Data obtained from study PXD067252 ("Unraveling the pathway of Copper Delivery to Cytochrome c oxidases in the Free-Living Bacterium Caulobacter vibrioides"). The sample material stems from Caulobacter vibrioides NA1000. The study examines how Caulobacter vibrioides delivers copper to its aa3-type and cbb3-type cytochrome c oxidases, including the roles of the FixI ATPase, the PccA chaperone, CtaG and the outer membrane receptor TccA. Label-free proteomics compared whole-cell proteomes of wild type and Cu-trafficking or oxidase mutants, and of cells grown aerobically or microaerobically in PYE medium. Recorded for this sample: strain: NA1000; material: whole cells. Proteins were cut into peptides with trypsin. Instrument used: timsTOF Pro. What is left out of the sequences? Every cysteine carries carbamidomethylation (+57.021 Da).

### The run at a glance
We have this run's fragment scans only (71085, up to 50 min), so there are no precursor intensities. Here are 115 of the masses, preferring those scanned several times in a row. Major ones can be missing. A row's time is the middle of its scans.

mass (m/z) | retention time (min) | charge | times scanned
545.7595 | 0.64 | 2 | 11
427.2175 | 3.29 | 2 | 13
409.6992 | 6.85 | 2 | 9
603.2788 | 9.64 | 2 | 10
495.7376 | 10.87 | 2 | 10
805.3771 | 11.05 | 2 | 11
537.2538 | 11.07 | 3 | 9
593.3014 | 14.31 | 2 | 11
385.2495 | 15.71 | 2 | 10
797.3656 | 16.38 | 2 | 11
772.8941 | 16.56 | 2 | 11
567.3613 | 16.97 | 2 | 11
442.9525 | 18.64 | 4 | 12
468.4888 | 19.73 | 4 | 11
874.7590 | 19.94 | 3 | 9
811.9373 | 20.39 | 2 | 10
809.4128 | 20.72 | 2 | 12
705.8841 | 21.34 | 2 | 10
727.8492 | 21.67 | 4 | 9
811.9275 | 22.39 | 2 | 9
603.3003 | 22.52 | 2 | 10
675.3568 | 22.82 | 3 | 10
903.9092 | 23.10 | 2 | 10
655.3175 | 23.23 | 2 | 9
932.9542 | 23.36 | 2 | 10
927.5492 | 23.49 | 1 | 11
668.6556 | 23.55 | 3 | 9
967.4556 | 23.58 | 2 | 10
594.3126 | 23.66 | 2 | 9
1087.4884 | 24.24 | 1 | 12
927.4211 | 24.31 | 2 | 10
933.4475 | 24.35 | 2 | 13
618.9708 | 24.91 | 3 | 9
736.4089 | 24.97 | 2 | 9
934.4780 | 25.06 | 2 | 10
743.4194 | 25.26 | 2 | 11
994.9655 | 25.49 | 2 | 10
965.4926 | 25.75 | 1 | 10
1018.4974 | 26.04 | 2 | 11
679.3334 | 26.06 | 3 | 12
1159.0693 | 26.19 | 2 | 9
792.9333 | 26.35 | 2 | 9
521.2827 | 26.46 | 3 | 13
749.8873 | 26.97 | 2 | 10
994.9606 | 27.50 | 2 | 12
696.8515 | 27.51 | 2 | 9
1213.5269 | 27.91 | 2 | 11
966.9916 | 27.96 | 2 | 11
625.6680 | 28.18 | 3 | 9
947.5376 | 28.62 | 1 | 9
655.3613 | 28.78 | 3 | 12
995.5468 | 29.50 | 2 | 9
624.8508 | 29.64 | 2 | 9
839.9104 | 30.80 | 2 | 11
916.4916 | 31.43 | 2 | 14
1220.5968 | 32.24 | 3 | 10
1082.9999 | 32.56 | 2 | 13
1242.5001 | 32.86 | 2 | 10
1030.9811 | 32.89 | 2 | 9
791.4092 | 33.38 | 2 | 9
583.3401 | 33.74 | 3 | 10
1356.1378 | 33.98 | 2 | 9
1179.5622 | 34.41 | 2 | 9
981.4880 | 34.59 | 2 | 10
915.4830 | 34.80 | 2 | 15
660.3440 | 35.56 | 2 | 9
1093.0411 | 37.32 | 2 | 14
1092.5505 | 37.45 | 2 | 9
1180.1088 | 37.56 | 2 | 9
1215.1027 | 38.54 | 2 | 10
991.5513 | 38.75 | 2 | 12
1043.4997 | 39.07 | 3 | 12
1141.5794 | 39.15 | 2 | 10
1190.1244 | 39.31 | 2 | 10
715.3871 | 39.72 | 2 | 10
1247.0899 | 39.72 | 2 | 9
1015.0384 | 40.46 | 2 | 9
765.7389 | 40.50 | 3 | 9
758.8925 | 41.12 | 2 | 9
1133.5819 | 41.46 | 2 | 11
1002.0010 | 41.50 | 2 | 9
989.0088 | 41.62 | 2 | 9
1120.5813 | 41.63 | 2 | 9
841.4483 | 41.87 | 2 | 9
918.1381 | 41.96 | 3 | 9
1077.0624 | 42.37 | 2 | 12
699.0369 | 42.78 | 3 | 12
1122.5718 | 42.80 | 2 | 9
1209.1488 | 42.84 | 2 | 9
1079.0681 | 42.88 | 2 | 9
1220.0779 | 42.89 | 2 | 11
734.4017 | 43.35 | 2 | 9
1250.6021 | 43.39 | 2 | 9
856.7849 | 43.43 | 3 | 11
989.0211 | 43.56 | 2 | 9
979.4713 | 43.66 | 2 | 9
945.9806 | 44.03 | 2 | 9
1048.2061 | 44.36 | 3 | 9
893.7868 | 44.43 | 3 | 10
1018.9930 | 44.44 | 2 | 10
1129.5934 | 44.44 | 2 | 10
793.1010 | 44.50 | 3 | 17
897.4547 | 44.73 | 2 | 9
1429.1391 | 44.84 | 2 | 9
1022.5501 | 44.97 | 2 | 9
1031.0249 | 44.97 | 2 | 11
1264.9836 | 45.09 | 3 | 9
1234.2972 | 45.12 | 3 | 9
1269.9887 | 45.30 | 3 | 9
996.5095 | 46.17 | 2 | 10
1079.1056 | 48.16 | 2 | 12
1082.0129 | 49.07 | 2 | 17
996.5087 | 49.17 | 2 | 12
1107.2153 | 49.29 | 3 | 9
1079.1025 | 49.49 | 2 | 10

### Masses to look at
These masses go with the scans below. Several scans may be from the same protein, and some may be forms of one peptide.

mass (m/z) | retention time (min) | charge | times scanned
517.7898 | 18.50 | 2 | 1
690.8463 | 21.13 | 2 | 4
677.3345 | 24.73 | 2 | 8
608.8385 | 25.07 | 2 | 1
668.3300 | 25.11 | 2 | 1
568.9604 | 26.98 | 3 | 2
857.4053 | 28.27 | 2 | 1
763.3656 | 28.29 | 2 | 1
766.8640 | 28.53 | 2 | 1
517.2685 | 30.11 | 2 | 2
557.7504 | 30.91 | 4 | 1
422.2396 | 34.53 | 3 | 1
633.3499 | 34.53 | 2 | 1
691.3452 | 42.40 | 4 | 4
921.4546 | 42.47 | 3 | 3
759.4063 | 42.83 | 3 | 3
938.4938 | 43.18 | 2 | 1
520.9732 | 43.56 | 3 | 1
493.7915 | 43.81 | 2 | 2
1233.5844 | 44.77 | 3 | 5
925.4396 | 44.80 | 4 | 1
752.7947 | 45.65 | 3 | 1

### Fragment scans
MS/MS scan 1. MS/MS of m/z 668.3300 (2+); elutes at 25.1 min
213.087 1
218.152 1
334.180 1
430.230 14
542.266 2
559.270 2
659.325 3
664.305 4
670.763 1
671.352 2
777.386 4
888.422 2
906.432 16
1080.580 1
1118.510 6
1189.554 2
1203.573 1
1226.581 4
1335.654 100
Best candidate: HSGALS(-18.01)ELEPDAK [tentative]; HS(-18.01)GALSELEPDAK [speculative]; HSGALSE(-18.01)LEPDAK [speculative]
Assigned peaks, taking the likeliest candidate:
m/z 218.152: y2
m/z 430.230: y4
m/z 559.270: y5
m/z 664.305: b7
m/z 777.386: b8
m/z 906.432: b9
m/z 1118.510: b11
m/z 1189.554: b12
m/z 888.422: b9-18
m/z 659.325: precursor-18^2
m/z 1335.654: precursor

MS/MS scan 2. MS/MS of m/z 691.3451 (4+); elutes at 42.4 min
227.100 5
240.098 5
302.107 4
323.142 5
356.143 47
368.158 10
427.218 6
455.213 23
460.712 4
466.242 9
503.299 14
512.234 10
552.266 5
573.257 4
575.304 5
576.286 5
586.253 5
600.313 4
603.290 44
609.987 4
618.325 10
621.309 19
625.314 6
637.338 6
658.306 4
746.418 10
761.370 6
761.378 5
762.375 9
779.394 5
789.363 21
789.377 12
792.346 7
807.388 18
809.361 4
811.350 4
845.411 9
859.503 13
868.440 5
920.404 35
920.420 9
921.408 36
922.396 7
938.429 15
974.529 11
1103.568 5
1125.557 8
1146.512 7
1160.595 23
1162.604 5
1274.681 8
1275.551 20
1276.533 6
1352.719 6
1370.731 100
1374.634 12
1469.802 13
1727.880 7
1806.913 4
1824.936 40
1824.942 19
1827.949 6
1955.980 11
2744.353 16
Best candidate: QQQVHWMPEEVPLGEDLKDWAVK [firm]
Assigned peaks:
m/z 503.299: y4
m/z 618.325: y5
m/z 746.418: y6
m/z 859.503: y7
m/z 974.529: y8
m/z 1103.568: y9
m/z 1160.595: y10
m/z 637.338: y11^2
m/z 1370.731: y12
m/z 1469.802: y13
m/z 1727.880: y15
m/z 1824.936: y16
m/z 1955.980: y17
m/z 621.309: b5
m/z 807.388: b6
m/z 938.429: b7
m/z 600.313: y5-18
m/z 1352.719: y12-18
m/z 1806.913: y16-18
m/z 240.098: b2-17
m/z 368.158: b3-17
m/z 466.242: b4-18
m/z 789.377: b6-18
m/z 920.420: b7-18
m/z 921.408: b7-17
m/z 460.712: b7-18^2
m/z 1146.512: b9-18
m/z 1275.551: b10-18
m/z 1276.533: b10-17
m/z 1374.634: b11-18
m/z 779.394: a6
m/z 356.143: PEE internal
m/z 455.213: PEEV internal
m/z 512.234: PLGED internal
m/z 552.266: PEEVP internal
m/z 625.314: PLGEDL internal

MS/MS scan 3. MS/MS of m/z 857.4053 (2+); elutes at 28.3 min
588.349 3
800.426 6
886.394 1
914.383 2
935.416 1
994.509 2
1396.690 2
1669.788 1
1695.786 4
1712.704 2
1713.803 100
Best candidate: TSESVSEGHPDKVADR [good]
Assigned peaks:
m/z 588.349: y5
m/z 800.426: y7
m/z 994.509: y9
m/z 1396.690: y13
m/z 914.383: b9
m/z 886.394: a9
m/z 1713.803: precursor

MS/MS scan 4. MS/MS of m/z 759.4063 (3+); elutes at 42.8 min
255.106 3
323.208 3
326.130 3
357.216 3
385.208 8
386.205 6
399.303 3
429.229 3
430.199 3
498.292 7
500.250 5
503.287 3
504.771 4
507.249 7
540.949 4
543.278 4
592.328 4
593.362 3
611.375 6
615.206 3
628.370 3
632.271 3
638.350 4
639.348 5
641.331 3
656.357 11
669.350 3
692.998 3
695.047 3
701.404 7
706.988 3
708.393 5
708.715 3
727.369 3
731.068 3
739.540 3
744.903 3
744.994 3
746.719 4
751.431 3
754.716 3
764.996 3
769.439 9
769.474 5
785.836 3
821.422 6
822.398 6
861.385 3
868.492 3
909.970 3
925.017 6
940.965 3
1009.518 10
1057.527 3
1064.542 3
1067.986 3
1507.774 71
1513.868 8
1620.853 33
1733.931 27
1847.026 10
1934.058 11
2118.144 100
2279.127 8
Best candidate: SAPSSLILPGLMTPSGGYKPFR [good]
Assigned peaks:
m/z 504.771: y9^2
m/z 1507.774: y14
m/z 1620.853: y15
m/z 1733.931: y16
m/z 1847.026: y17
m/z 1934.058: y18
m/z 2118.144: y20
m/z 430.199: b5
m/z 543.278: b6
m/z 656.357: b7
m/z 769.439: b8
m/z 638.350: b7-18
m/z 751.431: b8-18
m/z 628.370: a7
m/z 385.208: PSSL internal
m/z 498.292: PSSLI internal
m/z 611.375: PSSLIL internal

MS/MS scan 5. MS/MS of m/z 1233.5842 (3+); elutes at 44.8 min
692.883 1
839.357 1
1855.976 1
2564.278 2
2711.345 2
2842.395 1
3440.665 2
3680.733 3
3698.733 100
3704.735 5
Best candidate: EEGAGDQGIMFGYASTETPELMPATLQYSHNILK [tentative]
Assigned peaks:
m/z 692.883: y12^2
m/z 2564.278: y23
m/z 2711.345: y24
m/z 2842.395: y25
m/z 3440.665: y32
m/z 839.357: b9-18
m/z 3698.733: precursor

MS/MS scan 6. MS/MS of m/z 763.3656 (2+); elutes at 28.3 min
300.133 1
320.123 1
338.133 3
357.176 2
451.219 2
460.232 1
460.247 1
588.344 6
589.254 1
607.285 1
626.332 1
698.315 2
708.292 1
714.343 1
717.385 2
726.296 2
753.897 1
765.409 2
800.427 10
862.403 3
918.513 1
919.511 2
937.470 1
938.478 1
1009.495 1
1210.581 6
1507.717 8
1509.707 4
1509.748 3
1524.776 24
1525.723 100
Against scan 3, the neutral mass is about 188.08 Da lighter. Recurring here: that scan's y5 and y7. Moved by the same mass: that scan's b9 to 726.296 (b7 here).
Best candidate: ESVSEGHPDKVADR [good]
Assigned peaks:
m/z 460.247: y4
m/z 588.344: y5
m/z 800.427: y7
m/z 937.470: y8
m/z 1210.581: y11
m/z 589.254: b6
m/z 726.296: b7
m/z 708.292: b7-18
m/z 1525.723: precursor
m/z 938.478: y8 M+1

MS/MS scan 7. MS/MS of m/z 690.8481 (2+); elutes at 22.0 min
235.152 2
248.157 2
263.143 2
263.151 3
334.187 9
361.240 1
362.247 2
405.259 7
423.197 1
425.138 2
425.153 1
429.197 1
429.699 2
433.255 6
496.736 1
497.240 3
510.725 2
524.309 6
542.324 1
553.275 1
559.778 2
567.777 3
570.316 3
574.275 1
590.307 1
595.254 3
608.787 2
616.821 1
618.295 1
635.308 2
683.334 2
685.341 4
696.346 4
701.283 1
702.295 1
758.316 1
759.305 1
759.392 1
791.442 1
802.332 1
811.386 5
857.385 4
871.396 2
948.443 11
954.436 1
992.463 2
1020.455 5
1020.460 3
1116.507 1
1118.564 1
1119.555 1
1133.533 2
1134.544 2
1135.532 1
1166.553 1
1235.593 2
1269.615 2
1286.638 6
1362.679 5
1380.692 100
Best candidate: none found

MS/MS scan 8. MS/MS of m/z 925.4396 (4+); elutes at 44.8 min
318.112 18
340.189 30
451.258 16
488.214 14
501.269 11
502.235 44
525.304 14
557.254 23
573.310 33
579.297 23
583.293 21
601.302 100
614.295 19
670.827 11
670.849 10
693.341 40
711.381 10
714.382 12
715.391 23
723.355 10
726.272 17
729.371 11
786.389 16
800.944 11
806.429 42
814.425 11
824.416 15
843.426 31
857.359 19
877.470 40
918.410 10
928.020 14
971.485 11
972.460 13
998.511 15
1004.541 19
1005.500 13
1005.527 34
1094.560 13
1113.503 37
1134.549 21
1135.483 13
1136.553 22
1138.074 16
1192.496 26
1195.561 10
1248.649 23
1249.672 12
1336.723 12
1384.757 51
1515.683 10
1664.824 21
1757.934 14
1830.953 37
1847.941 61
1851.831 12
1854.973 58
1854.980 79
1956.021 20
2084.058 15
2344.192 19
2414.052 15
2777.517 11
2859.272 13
Best candidate: EEGAGDQGIMFGYASTETPELMPATLQYSHNILK [good]
Assigned peaks:
m/z 1384.757: y12
m/z 1757.934: y15
m/z 1854.980: y16
m/z 1956.021: y17
m/z 729.371: y19^3
m/z 2344.192: y21
m/z 857.359: b9
m/z 1135.483: b11
m/z 1192.496: b12
m/z 806.429: y14-17^2
m/z 726.272: b8-18
m/z 340.189: PEL internal
Probable co-eluting peptide: ALMGEVIEQALNETTTK, 2+, precursor 924.48. Ions: b5 502.235, y5 579.297, b6 601.302, y6 693.341, b7 714.382, b8 843.426, y8 877.470, b9 971.485, y9 1005.527

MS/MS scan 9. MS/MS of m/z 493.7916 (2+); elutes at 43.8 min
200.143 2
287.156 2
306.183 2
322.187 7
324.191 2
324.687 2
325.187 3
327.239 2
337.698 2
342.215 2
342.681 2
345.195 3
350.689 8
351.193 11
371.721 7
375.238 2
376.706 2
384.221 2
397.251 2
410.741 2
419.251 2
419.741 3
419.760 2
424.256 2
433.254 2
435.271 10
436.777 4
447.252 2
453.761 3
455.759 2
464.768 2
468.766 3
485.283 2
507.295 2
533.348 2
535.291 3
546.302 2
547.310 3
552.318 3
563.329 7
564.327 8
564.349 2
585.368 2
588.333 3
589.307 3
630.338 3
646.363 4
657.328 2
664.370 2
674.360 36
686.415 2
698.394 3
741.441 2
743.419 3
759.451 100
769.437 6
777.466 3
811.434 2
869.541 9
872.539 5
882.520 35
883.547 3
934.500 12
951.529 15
Best candidate: not identified

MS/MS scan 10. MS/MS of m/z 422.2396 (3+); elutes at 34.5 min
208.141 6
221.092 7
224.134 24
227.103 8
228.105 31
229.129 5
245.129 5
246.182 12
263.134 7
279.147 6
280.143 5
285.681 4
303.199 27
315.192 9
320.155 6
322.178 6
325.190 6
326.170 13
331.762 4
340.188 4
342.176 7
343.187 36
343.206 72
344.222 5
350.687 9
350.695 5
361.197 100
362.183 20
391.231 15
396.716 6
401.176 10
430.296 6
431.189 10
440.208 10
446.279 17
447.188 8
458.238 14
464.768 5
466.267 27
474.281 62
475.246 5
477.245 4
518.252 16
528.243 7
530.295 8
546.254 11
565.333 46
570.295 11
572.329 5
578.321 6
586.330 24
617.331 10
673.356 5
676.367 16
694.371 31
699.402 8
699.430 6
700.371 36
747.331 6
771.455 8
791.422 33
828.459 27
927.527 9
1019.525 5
Best candidate: no reliable match

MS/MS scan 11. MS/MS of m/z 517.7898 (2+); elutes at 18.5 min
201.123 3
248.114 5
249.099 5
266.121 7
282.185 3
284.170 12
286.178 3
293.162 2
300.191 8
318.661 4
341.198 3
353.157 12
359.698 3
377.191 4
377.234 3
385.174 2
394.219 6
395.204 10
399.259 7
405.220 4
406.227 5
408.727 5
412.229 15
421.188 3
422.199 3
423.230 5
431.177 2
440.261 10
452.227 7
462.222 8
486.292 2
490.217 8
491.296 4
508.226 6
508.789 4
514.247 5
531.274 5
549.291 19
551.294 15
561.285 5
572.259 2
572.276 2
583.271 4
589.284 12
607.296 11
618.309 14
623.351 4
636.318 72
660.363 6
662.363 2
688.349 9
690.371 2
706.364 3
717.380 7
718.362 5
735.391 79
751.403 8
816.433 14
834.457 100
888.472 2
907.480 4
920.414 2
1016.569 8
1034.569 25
Best candidate: SIVVSHQHK [firm]
Assigned peaks:
m/z 284.170: y2
m/z 412.229: y3
m/z 549.291: y4
m/z 636.318: y5
m/z 318.661: y5^2
m/z 735.391: y6
m/z 834.457: y7
m/z 201.123: b2
m/z 300.191: b3
m/z 399.259: b4
m/z 486.292: b5
m/z 623.351: b6
m/z 751.403: b7
m/z 888.472: b8
m/z 394.219: y3-18
m/z 395.204: y3-17
m/z 531.274: y4-18
m/z 618.309: y5-18
m/z 717.380: y6-18
m/z 718.362: y6-17
m/z 816.433: y7-18
m/z 408.727: y7-18^2
m/z 282.185: b3-18
m/z 508.789: precursor-18^2
m/z 1034.569: precursor
m/z 286.178: VVS internal
m/z 353.157: SHQ internal
m/z 452.227: VSHQ internal
m/z 490.217: SHQH internal

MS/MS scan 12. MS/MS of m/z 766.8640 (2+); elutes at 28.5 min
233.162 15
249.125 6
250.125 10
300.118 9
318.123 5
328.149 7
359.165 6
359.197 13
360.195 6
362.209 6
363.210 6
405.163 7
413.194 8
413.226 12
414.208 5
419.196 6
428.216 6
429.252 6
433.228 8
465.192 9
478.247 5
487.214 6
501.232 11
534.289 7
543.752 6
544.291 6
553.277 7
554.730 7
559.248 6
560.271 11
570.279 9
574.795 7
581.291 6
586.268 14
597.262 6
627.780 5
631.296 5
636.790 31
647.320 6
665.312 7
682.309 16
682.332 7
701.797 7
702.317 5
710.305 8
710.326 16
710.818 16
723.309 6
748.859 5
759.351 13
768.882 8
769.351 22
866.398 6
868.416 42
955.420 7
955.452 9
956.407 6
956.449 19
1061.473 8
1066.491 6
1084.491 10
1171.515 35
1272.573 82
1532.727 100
Best candidate: IFTSESVSEGHPDK [firm]
Assigned peaks:
m/z 359.197: y3
m/z 553.277: y5
m/z 682.309: y6
m/z 769.351: y7
m/z 868.416: y8
m/z 955.452: y9
m/z 1084.491: y10
m/z 1171.515: y11
m/z 586.268: y11^2
m/z 1272.573: y12
m/z 636.790: y12^2
m/z 710.326: y13^2
m/z 362.209: b3
m/z 665.312: b6
m/z 478.247: y4-18
m/z 1066.491: y10-18
m/z 627.780: y12-18^2
m/z 560.271: b5-18
m/z 233.162: a2
m/z 1532.727: precursor
m/z 249.125: FT internal
m/z 405.163: TSES internal

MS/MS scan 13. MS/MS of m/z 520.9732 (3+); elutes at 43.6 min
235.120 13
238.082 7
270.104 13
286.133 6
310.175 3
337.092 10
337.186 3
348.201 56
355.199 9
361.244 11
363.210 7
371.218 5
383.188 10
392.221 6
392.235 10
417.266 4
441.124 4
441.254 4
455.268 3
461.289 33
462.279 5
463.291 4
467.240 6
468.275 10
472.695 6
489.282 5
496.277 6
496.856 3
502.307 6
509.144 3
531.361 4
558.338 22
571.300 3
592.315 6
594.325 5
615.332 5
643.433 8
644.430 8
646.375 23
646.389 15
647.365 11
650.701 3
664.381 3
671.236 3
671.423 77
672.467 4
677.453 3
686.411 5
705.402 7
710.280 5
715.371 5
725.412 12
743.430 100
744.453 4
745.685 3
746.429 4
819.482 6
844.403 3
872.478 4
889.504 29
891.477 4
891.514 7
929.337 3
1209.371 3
Best candidate: PHILPIFPDGLITK [firm]
Assigned peaks:
m/z 361.244: y3
m/z 646.375: y6
m/z 743.430: y7
m/z 235.120: b2
m/z 348.201: b3
m/z 461.289: b4
m/z 558.338: b5
m/z 671.423: b6
m/z 725.412: y7-18
m/z 363.210: y7-18^2
m/z 872.478: y8-18
m/z 643.433: a6
m/z 496.277: PDGLI internal

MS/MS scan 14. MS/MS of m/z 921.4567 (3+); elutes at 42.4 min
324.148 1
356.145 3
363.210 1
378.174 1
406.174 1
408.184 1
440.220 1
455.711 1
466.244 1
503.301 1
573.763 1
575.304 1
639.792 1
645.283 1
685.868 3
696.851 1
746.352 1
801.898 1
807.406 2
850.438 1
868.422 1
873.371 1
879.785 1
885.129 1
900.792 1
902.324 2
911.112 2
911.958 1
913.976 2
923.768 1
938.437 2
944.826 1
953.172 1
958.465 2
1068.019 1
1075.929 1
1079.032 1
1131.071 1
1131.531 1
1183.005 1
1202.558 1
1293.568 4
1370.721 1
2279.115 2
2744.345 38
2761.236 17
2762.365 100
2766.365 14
The same neutral mass as scan 2, at another charge and at about the same time. Shared peaks include that scan's b6, b7, y4 and y12.
Best candidate: QQQVHWMPEEVPLGEDLKDWAVK [good]
Assigned peaks:
m/z 503.301: y4
m/z 1370.721: y12
m/z 685.868: y12^2
m/z 2279.115: y19
m/z 807.406: b6
m/z 938.437: b7
m/z 1293.568: b10
m/z 801.898: b13^2
m/z 1131.071: y19-18^2
m/z 1131.531: y19-17^2
m/z 466.244: b4-18
m/z 573.763: b9-18^2
m/z 2762.365: precursor

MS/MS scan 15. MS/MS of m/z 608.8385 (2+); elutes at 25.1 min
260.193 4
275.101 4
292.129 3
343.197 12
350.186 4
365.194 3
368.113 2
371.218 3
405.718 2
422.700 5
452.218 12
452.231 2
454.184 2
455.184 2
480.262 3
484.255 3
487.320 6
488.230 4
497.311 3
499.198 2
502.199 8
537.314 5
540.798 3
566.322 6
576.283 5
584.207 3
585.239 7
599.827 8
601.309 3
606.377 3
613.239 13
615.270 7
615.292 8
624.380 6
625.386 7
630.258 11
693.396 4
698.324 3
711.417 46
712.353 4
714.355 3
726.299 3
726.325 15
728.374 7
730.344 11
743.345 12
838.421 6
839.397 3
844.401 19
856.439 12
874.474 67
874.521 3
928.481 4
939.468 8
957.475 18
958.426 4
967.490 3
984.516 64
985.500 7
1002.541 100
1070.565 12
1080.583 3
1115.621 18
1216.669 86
Best candidate: TLQYSHNILK [firm]
Assigned peaks:
m/z 260.193: y2
m/z 487.320: y4
m/z 624.380: y5
m/z 711.417: y6
m/z 874.474: y7
m/z 1002.541: y8
m/z 1115.621: y9
m/z 343.197: b3
m/z 730.344: b6
m/z 844.401: b7
m/z 422.700: b7^2
m/z 957.475: b8
m/z 1070.565: b9
m/z 693.396: y6-18
m/z 984.516: y8-18
m/z 985.500: y8-17
m/z 712.353: b6-18
m/z 939.468: b8-18
m/z 599.827: precursor-18^2
m/z 1216.669: precursor
m/z 292.129: QY internal
m/z 365.194: HNI internal
m/z 502.199: YSHN internal

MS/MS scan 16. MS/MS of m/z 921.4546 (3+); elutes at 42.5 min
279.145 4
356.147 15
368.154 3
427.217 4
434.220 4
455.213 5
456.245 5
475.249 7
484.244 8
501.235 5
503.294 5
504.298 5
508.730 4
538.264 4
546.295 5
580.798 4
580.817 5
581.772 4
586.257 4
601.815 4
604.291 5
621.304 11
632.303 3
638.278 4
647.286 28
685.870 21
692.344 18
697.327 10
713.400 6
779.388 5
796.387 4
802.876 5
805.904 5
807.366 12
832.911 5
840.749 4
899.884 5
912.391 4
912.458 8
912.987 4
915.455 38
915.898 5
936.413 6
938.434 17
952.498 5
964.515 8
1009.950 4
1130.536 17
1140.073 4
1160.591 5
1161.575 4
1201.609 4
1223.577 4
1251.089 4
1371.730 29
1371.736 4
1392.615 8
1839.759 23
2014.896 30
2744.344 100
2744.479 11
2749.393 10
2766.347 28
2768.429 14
The same precursor as scan 14 and at about the same time. The peaks in common include that scan's b7, y4 and y12^2.
Best candidate: QQQVHWMPEEVPLGEDLKDWAVK [good]
Assigned peaks:
m/z 503.294: y4
m/z 1160.591: y10
m/z 580.798: y10^2
m/z 685.870: y12^2
m/z 912.987: y16^2
m/z 1140.073: y19^2
m/z 484.244: b4
m/z 621.304: b5
m/z 938.434: b7
m/z 647.286: b10^2
m/z 1392.615: b11
m/z 1130.536: b19^2
m/z 1223.577: b20^2
m/z 368.154: b3-17
m/z 604.291: b5-17
m/z 638.278: b10-18^2
m/z 915.455: precursor-18^3
m/z 356.147: PEE internal
m/z 455.213: PEEV internal

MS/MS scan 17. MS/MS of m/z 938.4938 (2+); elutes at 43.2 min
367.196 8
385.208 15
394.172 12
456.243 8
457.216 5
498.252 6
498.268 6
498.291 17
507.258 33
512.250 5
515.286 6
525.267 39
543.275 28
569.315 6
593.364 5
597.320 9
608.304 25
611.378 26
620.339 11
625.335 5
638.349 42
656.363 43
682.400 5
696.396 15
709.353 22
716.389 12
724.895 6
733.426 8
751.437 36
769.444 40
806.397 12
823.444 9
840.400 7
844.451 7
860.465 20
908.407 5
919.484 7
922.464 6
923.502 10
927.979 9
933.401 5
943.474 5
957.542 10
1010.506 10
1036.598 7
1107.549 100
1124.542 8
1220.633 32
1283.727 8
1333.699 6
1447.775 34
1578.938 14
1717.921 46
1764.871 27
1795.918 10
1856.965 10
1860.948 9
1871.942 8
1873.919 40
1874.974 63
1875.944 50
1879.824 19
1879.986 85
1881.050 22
Relative to scan 4, the neutral mass is about 400.22 Da lighter. The peaks in common include scan 4's b6, b7 and b8. Shifted by that mass: scan 4's y14 to 1107.549 (y11 here), y15 to 1220.633 (y12 here), y16 to 1333.699 (y13 here), y20 to 1717.921 (y17 here).
Best candidate: SAPSSLILPGLMTPSGGYK [firm]
Assigned peaks:
m/z 367.196: y3
m/z 608.304: y6
m/z 709.353: y7
m/z 840.400: y8
m/z 1010.506: y10
m/z 1107.549: y11
m/z 1220.633: y12
m/z 1333.699: y13
m/z 1717.921: y17
m/z 543.275: b6
m/z 656.363: b7
m/z 769.444: b8
m/z 923.502: b10
m/z 1036.598: b11
m/z 525.267: b6-18
m/z 638.349: b7-18
m/z 751.437: b8-18
m/z 385.208: PSSL internal
m/z 498.291: PSSLI internal
m/z 611.378: PSSLIL internal

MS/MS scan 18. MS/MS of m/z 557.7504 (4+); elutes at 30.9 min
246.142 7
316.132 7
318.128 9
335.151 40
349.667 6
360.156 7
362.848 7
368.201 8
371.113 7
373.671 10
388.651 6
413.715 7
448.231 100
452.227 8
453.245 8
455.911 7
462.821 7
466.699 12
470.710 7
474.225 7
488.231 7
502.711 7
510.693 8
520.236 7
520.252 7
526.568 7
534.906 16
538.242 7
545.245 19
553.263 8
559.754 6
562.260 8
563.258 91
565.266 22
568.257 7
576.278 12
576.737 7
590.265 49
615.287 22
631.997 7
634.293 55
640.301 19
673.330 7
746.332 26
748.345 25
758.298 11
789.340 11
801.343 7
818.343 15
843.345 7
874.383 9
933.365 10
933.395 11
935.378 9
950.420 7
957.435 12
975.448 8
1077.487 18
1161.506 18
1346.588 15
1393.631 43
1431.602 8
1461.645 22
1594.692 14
Best candidate: AKHDYMQTFGVDSNADICR [firm]
Assigned peaks:
m/z 335.151: y2
m/z 448.231: y3
m/z 563.258: y4
m/z 634.293: y5
m/z 748.345: y6
m/z 452.227: b4
m/z 615.287: b5
m/z 746.332: b6
m/z 373.671: b6^2
m/z 874.383: b7
m/z 975.448: b8
m/z 590.265: b10^2
m/z 1393.631: b12
m/z 1594.692: b14
m/z 318.128: y2-17
m/z 545.245: y4-18
m/z 818.343: y7-17
m/z 933.365: y8-17
m/z 466.699: y8-18^2
m/z 957.435: b8-18
m/z 1161.506: b10-18
m/z 789.340: b14-17^2

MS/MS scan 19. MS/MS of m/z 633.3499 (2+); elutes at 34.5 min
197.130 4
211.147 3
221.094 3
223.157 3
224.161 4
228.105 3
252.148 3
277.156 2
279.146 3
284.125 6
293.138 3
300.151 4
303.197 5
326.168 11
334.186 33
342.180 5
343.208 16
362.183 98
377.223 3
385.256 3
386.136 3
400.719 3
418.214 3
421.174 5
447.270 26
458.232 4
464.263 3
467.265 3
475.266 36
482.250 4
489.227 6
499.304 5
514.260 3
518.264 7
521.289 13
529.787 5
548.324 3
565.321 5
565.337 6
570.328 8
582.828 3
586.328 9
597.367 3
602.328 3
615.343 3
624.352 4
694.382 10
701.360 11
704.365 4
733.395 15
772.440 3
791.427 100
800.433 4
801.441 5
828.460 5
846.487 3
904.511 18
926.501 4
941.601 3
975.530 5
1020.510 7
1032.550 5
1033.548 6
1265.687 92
Best candidate: (-17.03)-QLHLPEVYGVK [firm]
Assigned peaks:
m/z 303.197: y3
m/z 565.337: y5
m/z 694.382: y6
m/z 791.427: y7
m/z 904.511: y8
m/z 521.289: y9^2
m/z 362.183: b3
m/z 475.266: b4
m/z 701.360: b6
m/z 800.433: b7
m/z 400.719: b7^2
m/z 482.250: b8^2
m/z 1020.510: b9
m/z 458.232: b4-17
m/z 342.180: b6-18^2
m/z 197.130: a2
m/z 334.186: a3
m/z 447.270: a4
m/z 1265.687: precursor
m/z 326.168: PEV internal

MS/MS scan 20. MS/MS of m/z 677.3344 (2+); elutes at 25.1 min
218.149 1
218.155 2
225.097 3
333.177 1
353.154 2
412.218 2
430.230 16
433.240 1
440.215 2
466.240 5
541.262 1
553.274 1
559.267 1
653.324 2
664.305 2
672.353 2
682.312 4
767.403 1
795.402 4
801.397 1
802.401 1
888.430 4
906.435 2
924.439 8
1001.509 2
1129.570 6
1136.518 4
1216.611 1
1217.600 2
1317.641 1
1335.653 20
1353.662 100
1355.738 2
Best candidate: HSGALSELEPDAK [firm]
Assigned peaks:
m/z 218.149: y2
m/z 333.177: y3
m/z 430.230: y4
m/z 559.267: y5
m/z 672.353: y6
m/z 801.397: y7
m/z 888.430: y8
m/z 1001.509: y9
m/z 1129.570: y11
m/z 1216.611: y12
m/z 225.097: b2
m/z 353.154: b4
m/z 466.240: b5
m/z 553.274: b6
m/z 682.312: b7
m/z 795.402: b8
m/z 924.439: b9
m/z 1136.518: b11
m/z 412.218: y4-18
m/z 541.262: y5-18
m/z 664.305: b7-18
m/z 906.435: b9-18
m/z 767.403: a8
m/z 1353.662: precursor

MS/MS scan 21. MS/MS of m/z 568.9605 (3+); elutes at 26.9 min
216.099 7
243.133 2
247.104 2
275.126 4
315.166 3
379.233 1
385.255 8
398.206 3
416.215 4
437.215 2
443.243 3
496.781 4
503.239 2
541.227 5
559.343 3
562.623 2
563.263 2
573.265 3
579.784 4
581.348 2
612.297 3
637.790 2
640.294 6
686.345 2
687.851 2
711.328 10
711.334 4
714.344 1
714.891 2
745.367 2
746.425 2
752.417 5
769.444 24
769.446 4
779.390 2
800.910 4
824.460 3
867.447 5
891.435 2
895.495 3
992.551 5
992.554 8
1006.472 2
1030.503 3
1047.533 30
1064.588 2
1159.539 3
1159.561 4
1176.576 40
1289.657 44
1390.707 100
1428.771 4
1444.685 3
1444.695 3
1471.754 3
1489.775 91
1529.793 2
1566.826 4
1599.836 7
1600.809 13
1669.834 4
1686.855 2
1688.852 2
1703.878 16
Best candidate: SQVTLEYDGNGRPLR [firm]
Assigned peaks:
m/z 385.255: y3
m/z 769.444: y7
m/z 1047.533: y9
m/z 1176.576: y10
m/z 1289.657: y11
m/z 1390.707: y12
m/z 1489.775: y13
m/z 216.099: b2
m/z 315.166: b3
m/z 416.215: b4
m/z 581.348: y5-17
m/z 752.417: y7-17
m/z 867.447: y8-17
m/z 1030.503: y9-17
m/z 1159.539: y10-17
m/z 579.784: y10-18^2
m/z 1471.754: y13-18
m/z 1599.836: y14-18
m/z 1600.809: y14-17
m/z 800.910: y14-17^2
m/z 398.206: b4-18
m/z 243.133: LE internal
Probable co-eluting peptide: HHHEVAPAQHELGLK, 3+, precursor 568.29. Ions: b2 275.126, b4 541.227, y5 559.343, b5 640.294, b6 711.334, y7 824.460, y8 895.495, y9 992.551

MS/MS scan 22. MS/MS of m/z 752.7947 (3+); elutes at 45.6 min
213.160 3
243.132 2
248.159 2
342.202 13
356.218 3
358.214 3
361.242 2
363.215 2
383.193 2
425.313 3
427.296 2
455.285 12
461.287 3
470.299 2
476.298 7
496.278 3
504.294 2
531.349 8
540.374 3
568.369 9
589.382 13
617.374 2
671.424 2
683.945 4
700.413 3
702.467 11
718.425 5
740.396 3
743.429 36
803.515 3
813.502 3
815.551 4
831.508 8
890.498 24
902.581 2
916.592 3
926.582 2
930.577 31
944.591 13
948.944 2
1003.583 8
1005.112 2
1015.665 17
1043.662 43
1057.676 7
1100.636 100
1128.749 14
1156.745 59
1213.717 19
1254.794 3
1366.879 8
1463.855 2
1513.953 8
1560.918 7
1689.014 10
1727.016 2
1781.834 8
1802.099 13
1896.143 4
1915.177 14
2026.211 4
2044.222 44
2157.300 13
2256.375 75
Relative to scan 13, the neutral mass is about 695.46 Da heavier. Shared peaks include that scan's y3 and y7. Moved by the same mass: that scan's b2 to 930.577 (b8 here), b3 to 1043.662 (b9 here), b4 to 1156.745 (b10 here), b6 to 1366.879 (b12 here).
Best candidate: VLELIKPHILPIFPDGLITK [firm]
Assigned peaks:
m/z 248.159: y2
m/z 361.242: y3
m/z 531.349: y5
m/z 743.429: y7
m/z 890.498: y8
m/z 1003.583: y9
m/z 1100.636: y10
m/z 1213.717: y11
m/z 1463.855: y13
m/z 1560.918: y14
m/z 1689.014: y15
m/z 1802.099: y16
m/z 1915.177: y17
m/z 2044.222: y18
m/z 2157.300: y19
m/z 213.160: b2
m/z 342.202: b3
m/z 455.285: b4
m/z 568.369: b5
m/z 930.577: b8
m/z 1043.662: b9
m/z 1156.745: b10
m/z 1366.879: b12
m/z 683.945: b12^2
m/z 1513.953: b13
m/z 1896.143: b17
m/z 1005.112: b18^2
m/z 363.215: y7-18^2
m/z 2026.211: y18-18
m/z 540.374: a5
m/z 902.581: a8
m/z 1015.665: a9
m/z 1128.749: a10
m/z 2256.375: precursor
m/z 243.132: LE internal
m/z 356.218: LEL internal
m/z 358.214: PIF internal
m/z 383.193: PDGL internal
m/z 461.287: PHIL internal
m/z 476.298: IKPH internal
m/z 496.278: PDGLI internal
m/z 671.424: PHILPI internal

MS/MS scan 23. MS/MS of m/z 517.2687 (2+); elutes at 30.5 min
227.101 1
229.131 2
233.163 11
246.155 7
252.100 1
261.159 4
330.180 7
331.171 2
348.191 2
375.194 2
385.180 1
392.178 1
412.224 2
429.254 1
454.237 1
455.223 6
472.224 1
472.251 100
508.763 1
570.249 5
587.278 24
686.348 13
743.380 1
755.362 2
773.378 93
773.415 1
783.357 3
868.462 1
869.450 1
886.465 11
Best candidate: FLSVDPEAR [firm]
Assigned peaks:
m/z 246.155: y2
m/z 375.194: y3
m/z 472.251: y4
m/z 587.278: y5
m/z 686.348: y6
m/z 773.378: y7
m/z 886.465: y8
m/z 261.159: b2
m/z 348.191: b3
m/z 229.131: y2-17
m/z 454.237: y4-18
m/z 455.223: y4-17
m/z 570.249: y5-17
m/z 755.362: y7-18
m/z 330.180: b3-18
m/z 233.163: a2
m/z 227.101: PE internal

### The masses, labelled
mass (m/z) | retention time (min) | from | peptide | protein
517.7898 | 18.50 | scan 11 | SIVVSHQHK | metK
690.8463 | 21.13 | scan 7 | unlabelled | -
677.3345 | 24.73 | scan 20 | HSGALSELEPDAK | metK
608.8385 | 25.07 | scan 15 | TLQYSHNILK | metK
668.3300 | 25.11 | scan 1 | HSGALS(-18.01)ELEPDAK (site uncertain) | metK
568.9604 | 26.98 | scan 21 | SQVTLEYDGNGRPLR | metK
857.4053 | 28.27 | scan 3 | TSESVSEGHPDKVADR | metK
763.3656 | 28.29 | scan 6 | ESVSEGHPDKVADR | metK
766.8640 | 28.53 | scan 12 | IFTSESVSEGHPDK | metK
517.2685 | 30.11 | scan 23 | FLSVDPEAR | metK
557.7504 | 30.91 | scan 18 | AKHDYMQTFGVDSNADICR | Ribonucleoside-diphosphate reductase subunit beta (A0A0H3C4U9)
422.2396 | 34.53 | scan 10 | unlabelled | -
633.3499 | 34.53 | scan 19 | (-17.03)-QLHLPEVYGVK | Ribonucleoside-diphosphate reductase subunit beta (A0A0H3C4U9)
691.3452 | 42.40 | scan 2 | QQQVHWMPEEVPLGEDLKDWAVK | Ribonucleoside-diphosphate reductase subunit beta (A0A0H3C4U9)
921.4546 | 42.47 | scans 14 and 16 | QQQVHWMPEEVPLGEDLKDWAVK | Ribonucleoside-diphosphate reductase subunit beta (A0A0H3C4U9)
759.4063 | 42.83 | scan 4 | SAPSSLILPGLMTPSGGYKPFR | Ribonucleoside-diphosphate reductase subunit beta (A0A0H3C4U9)
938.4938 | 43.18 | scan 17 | SAPSSLILPGLMTPSGGYK | Ribonucleoside-diphosphate reductase subunit beta (A0A0H3C4U9)
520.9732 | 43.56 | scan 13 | PHILPIFPDGLITK | metK
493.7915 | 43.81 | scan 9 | unlabelled | -
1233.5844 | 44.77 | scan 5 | EEGAGDQGIMFGYASTETPELMPATLQYSHNILK (uncertain) | metK, if the peptide is right
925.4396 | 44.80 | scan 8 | EEGAGDQGIMFGYASTETPELMPATLQYSHNILK | metK
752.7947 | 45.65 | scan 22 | VLELIKPHILPIFPDGLITK | metK

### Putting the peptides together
- Scans 1, 3, 6, 8, 11, 12, 13, 15, 20, 21, 22 and 23: 11 peptides of Methionine adenosyltransferase (metK, A0A0H3C5U2). These scans cover residues 7-24, 33-41, 129-162, 169-196, 199-207 and 220-239 of its 407 residues. Scan 5 may belong here too.
- Scans 2, 4, 14, 16, 17, 18 and 19: 5 peptides of Ribonucleoside-diphosphate reductase subunit beta (CCNA_00261, A0A0H3C4U9). These scans cover residues 2-23, 34-56, 139-157 and 276-286 of its 347 residues.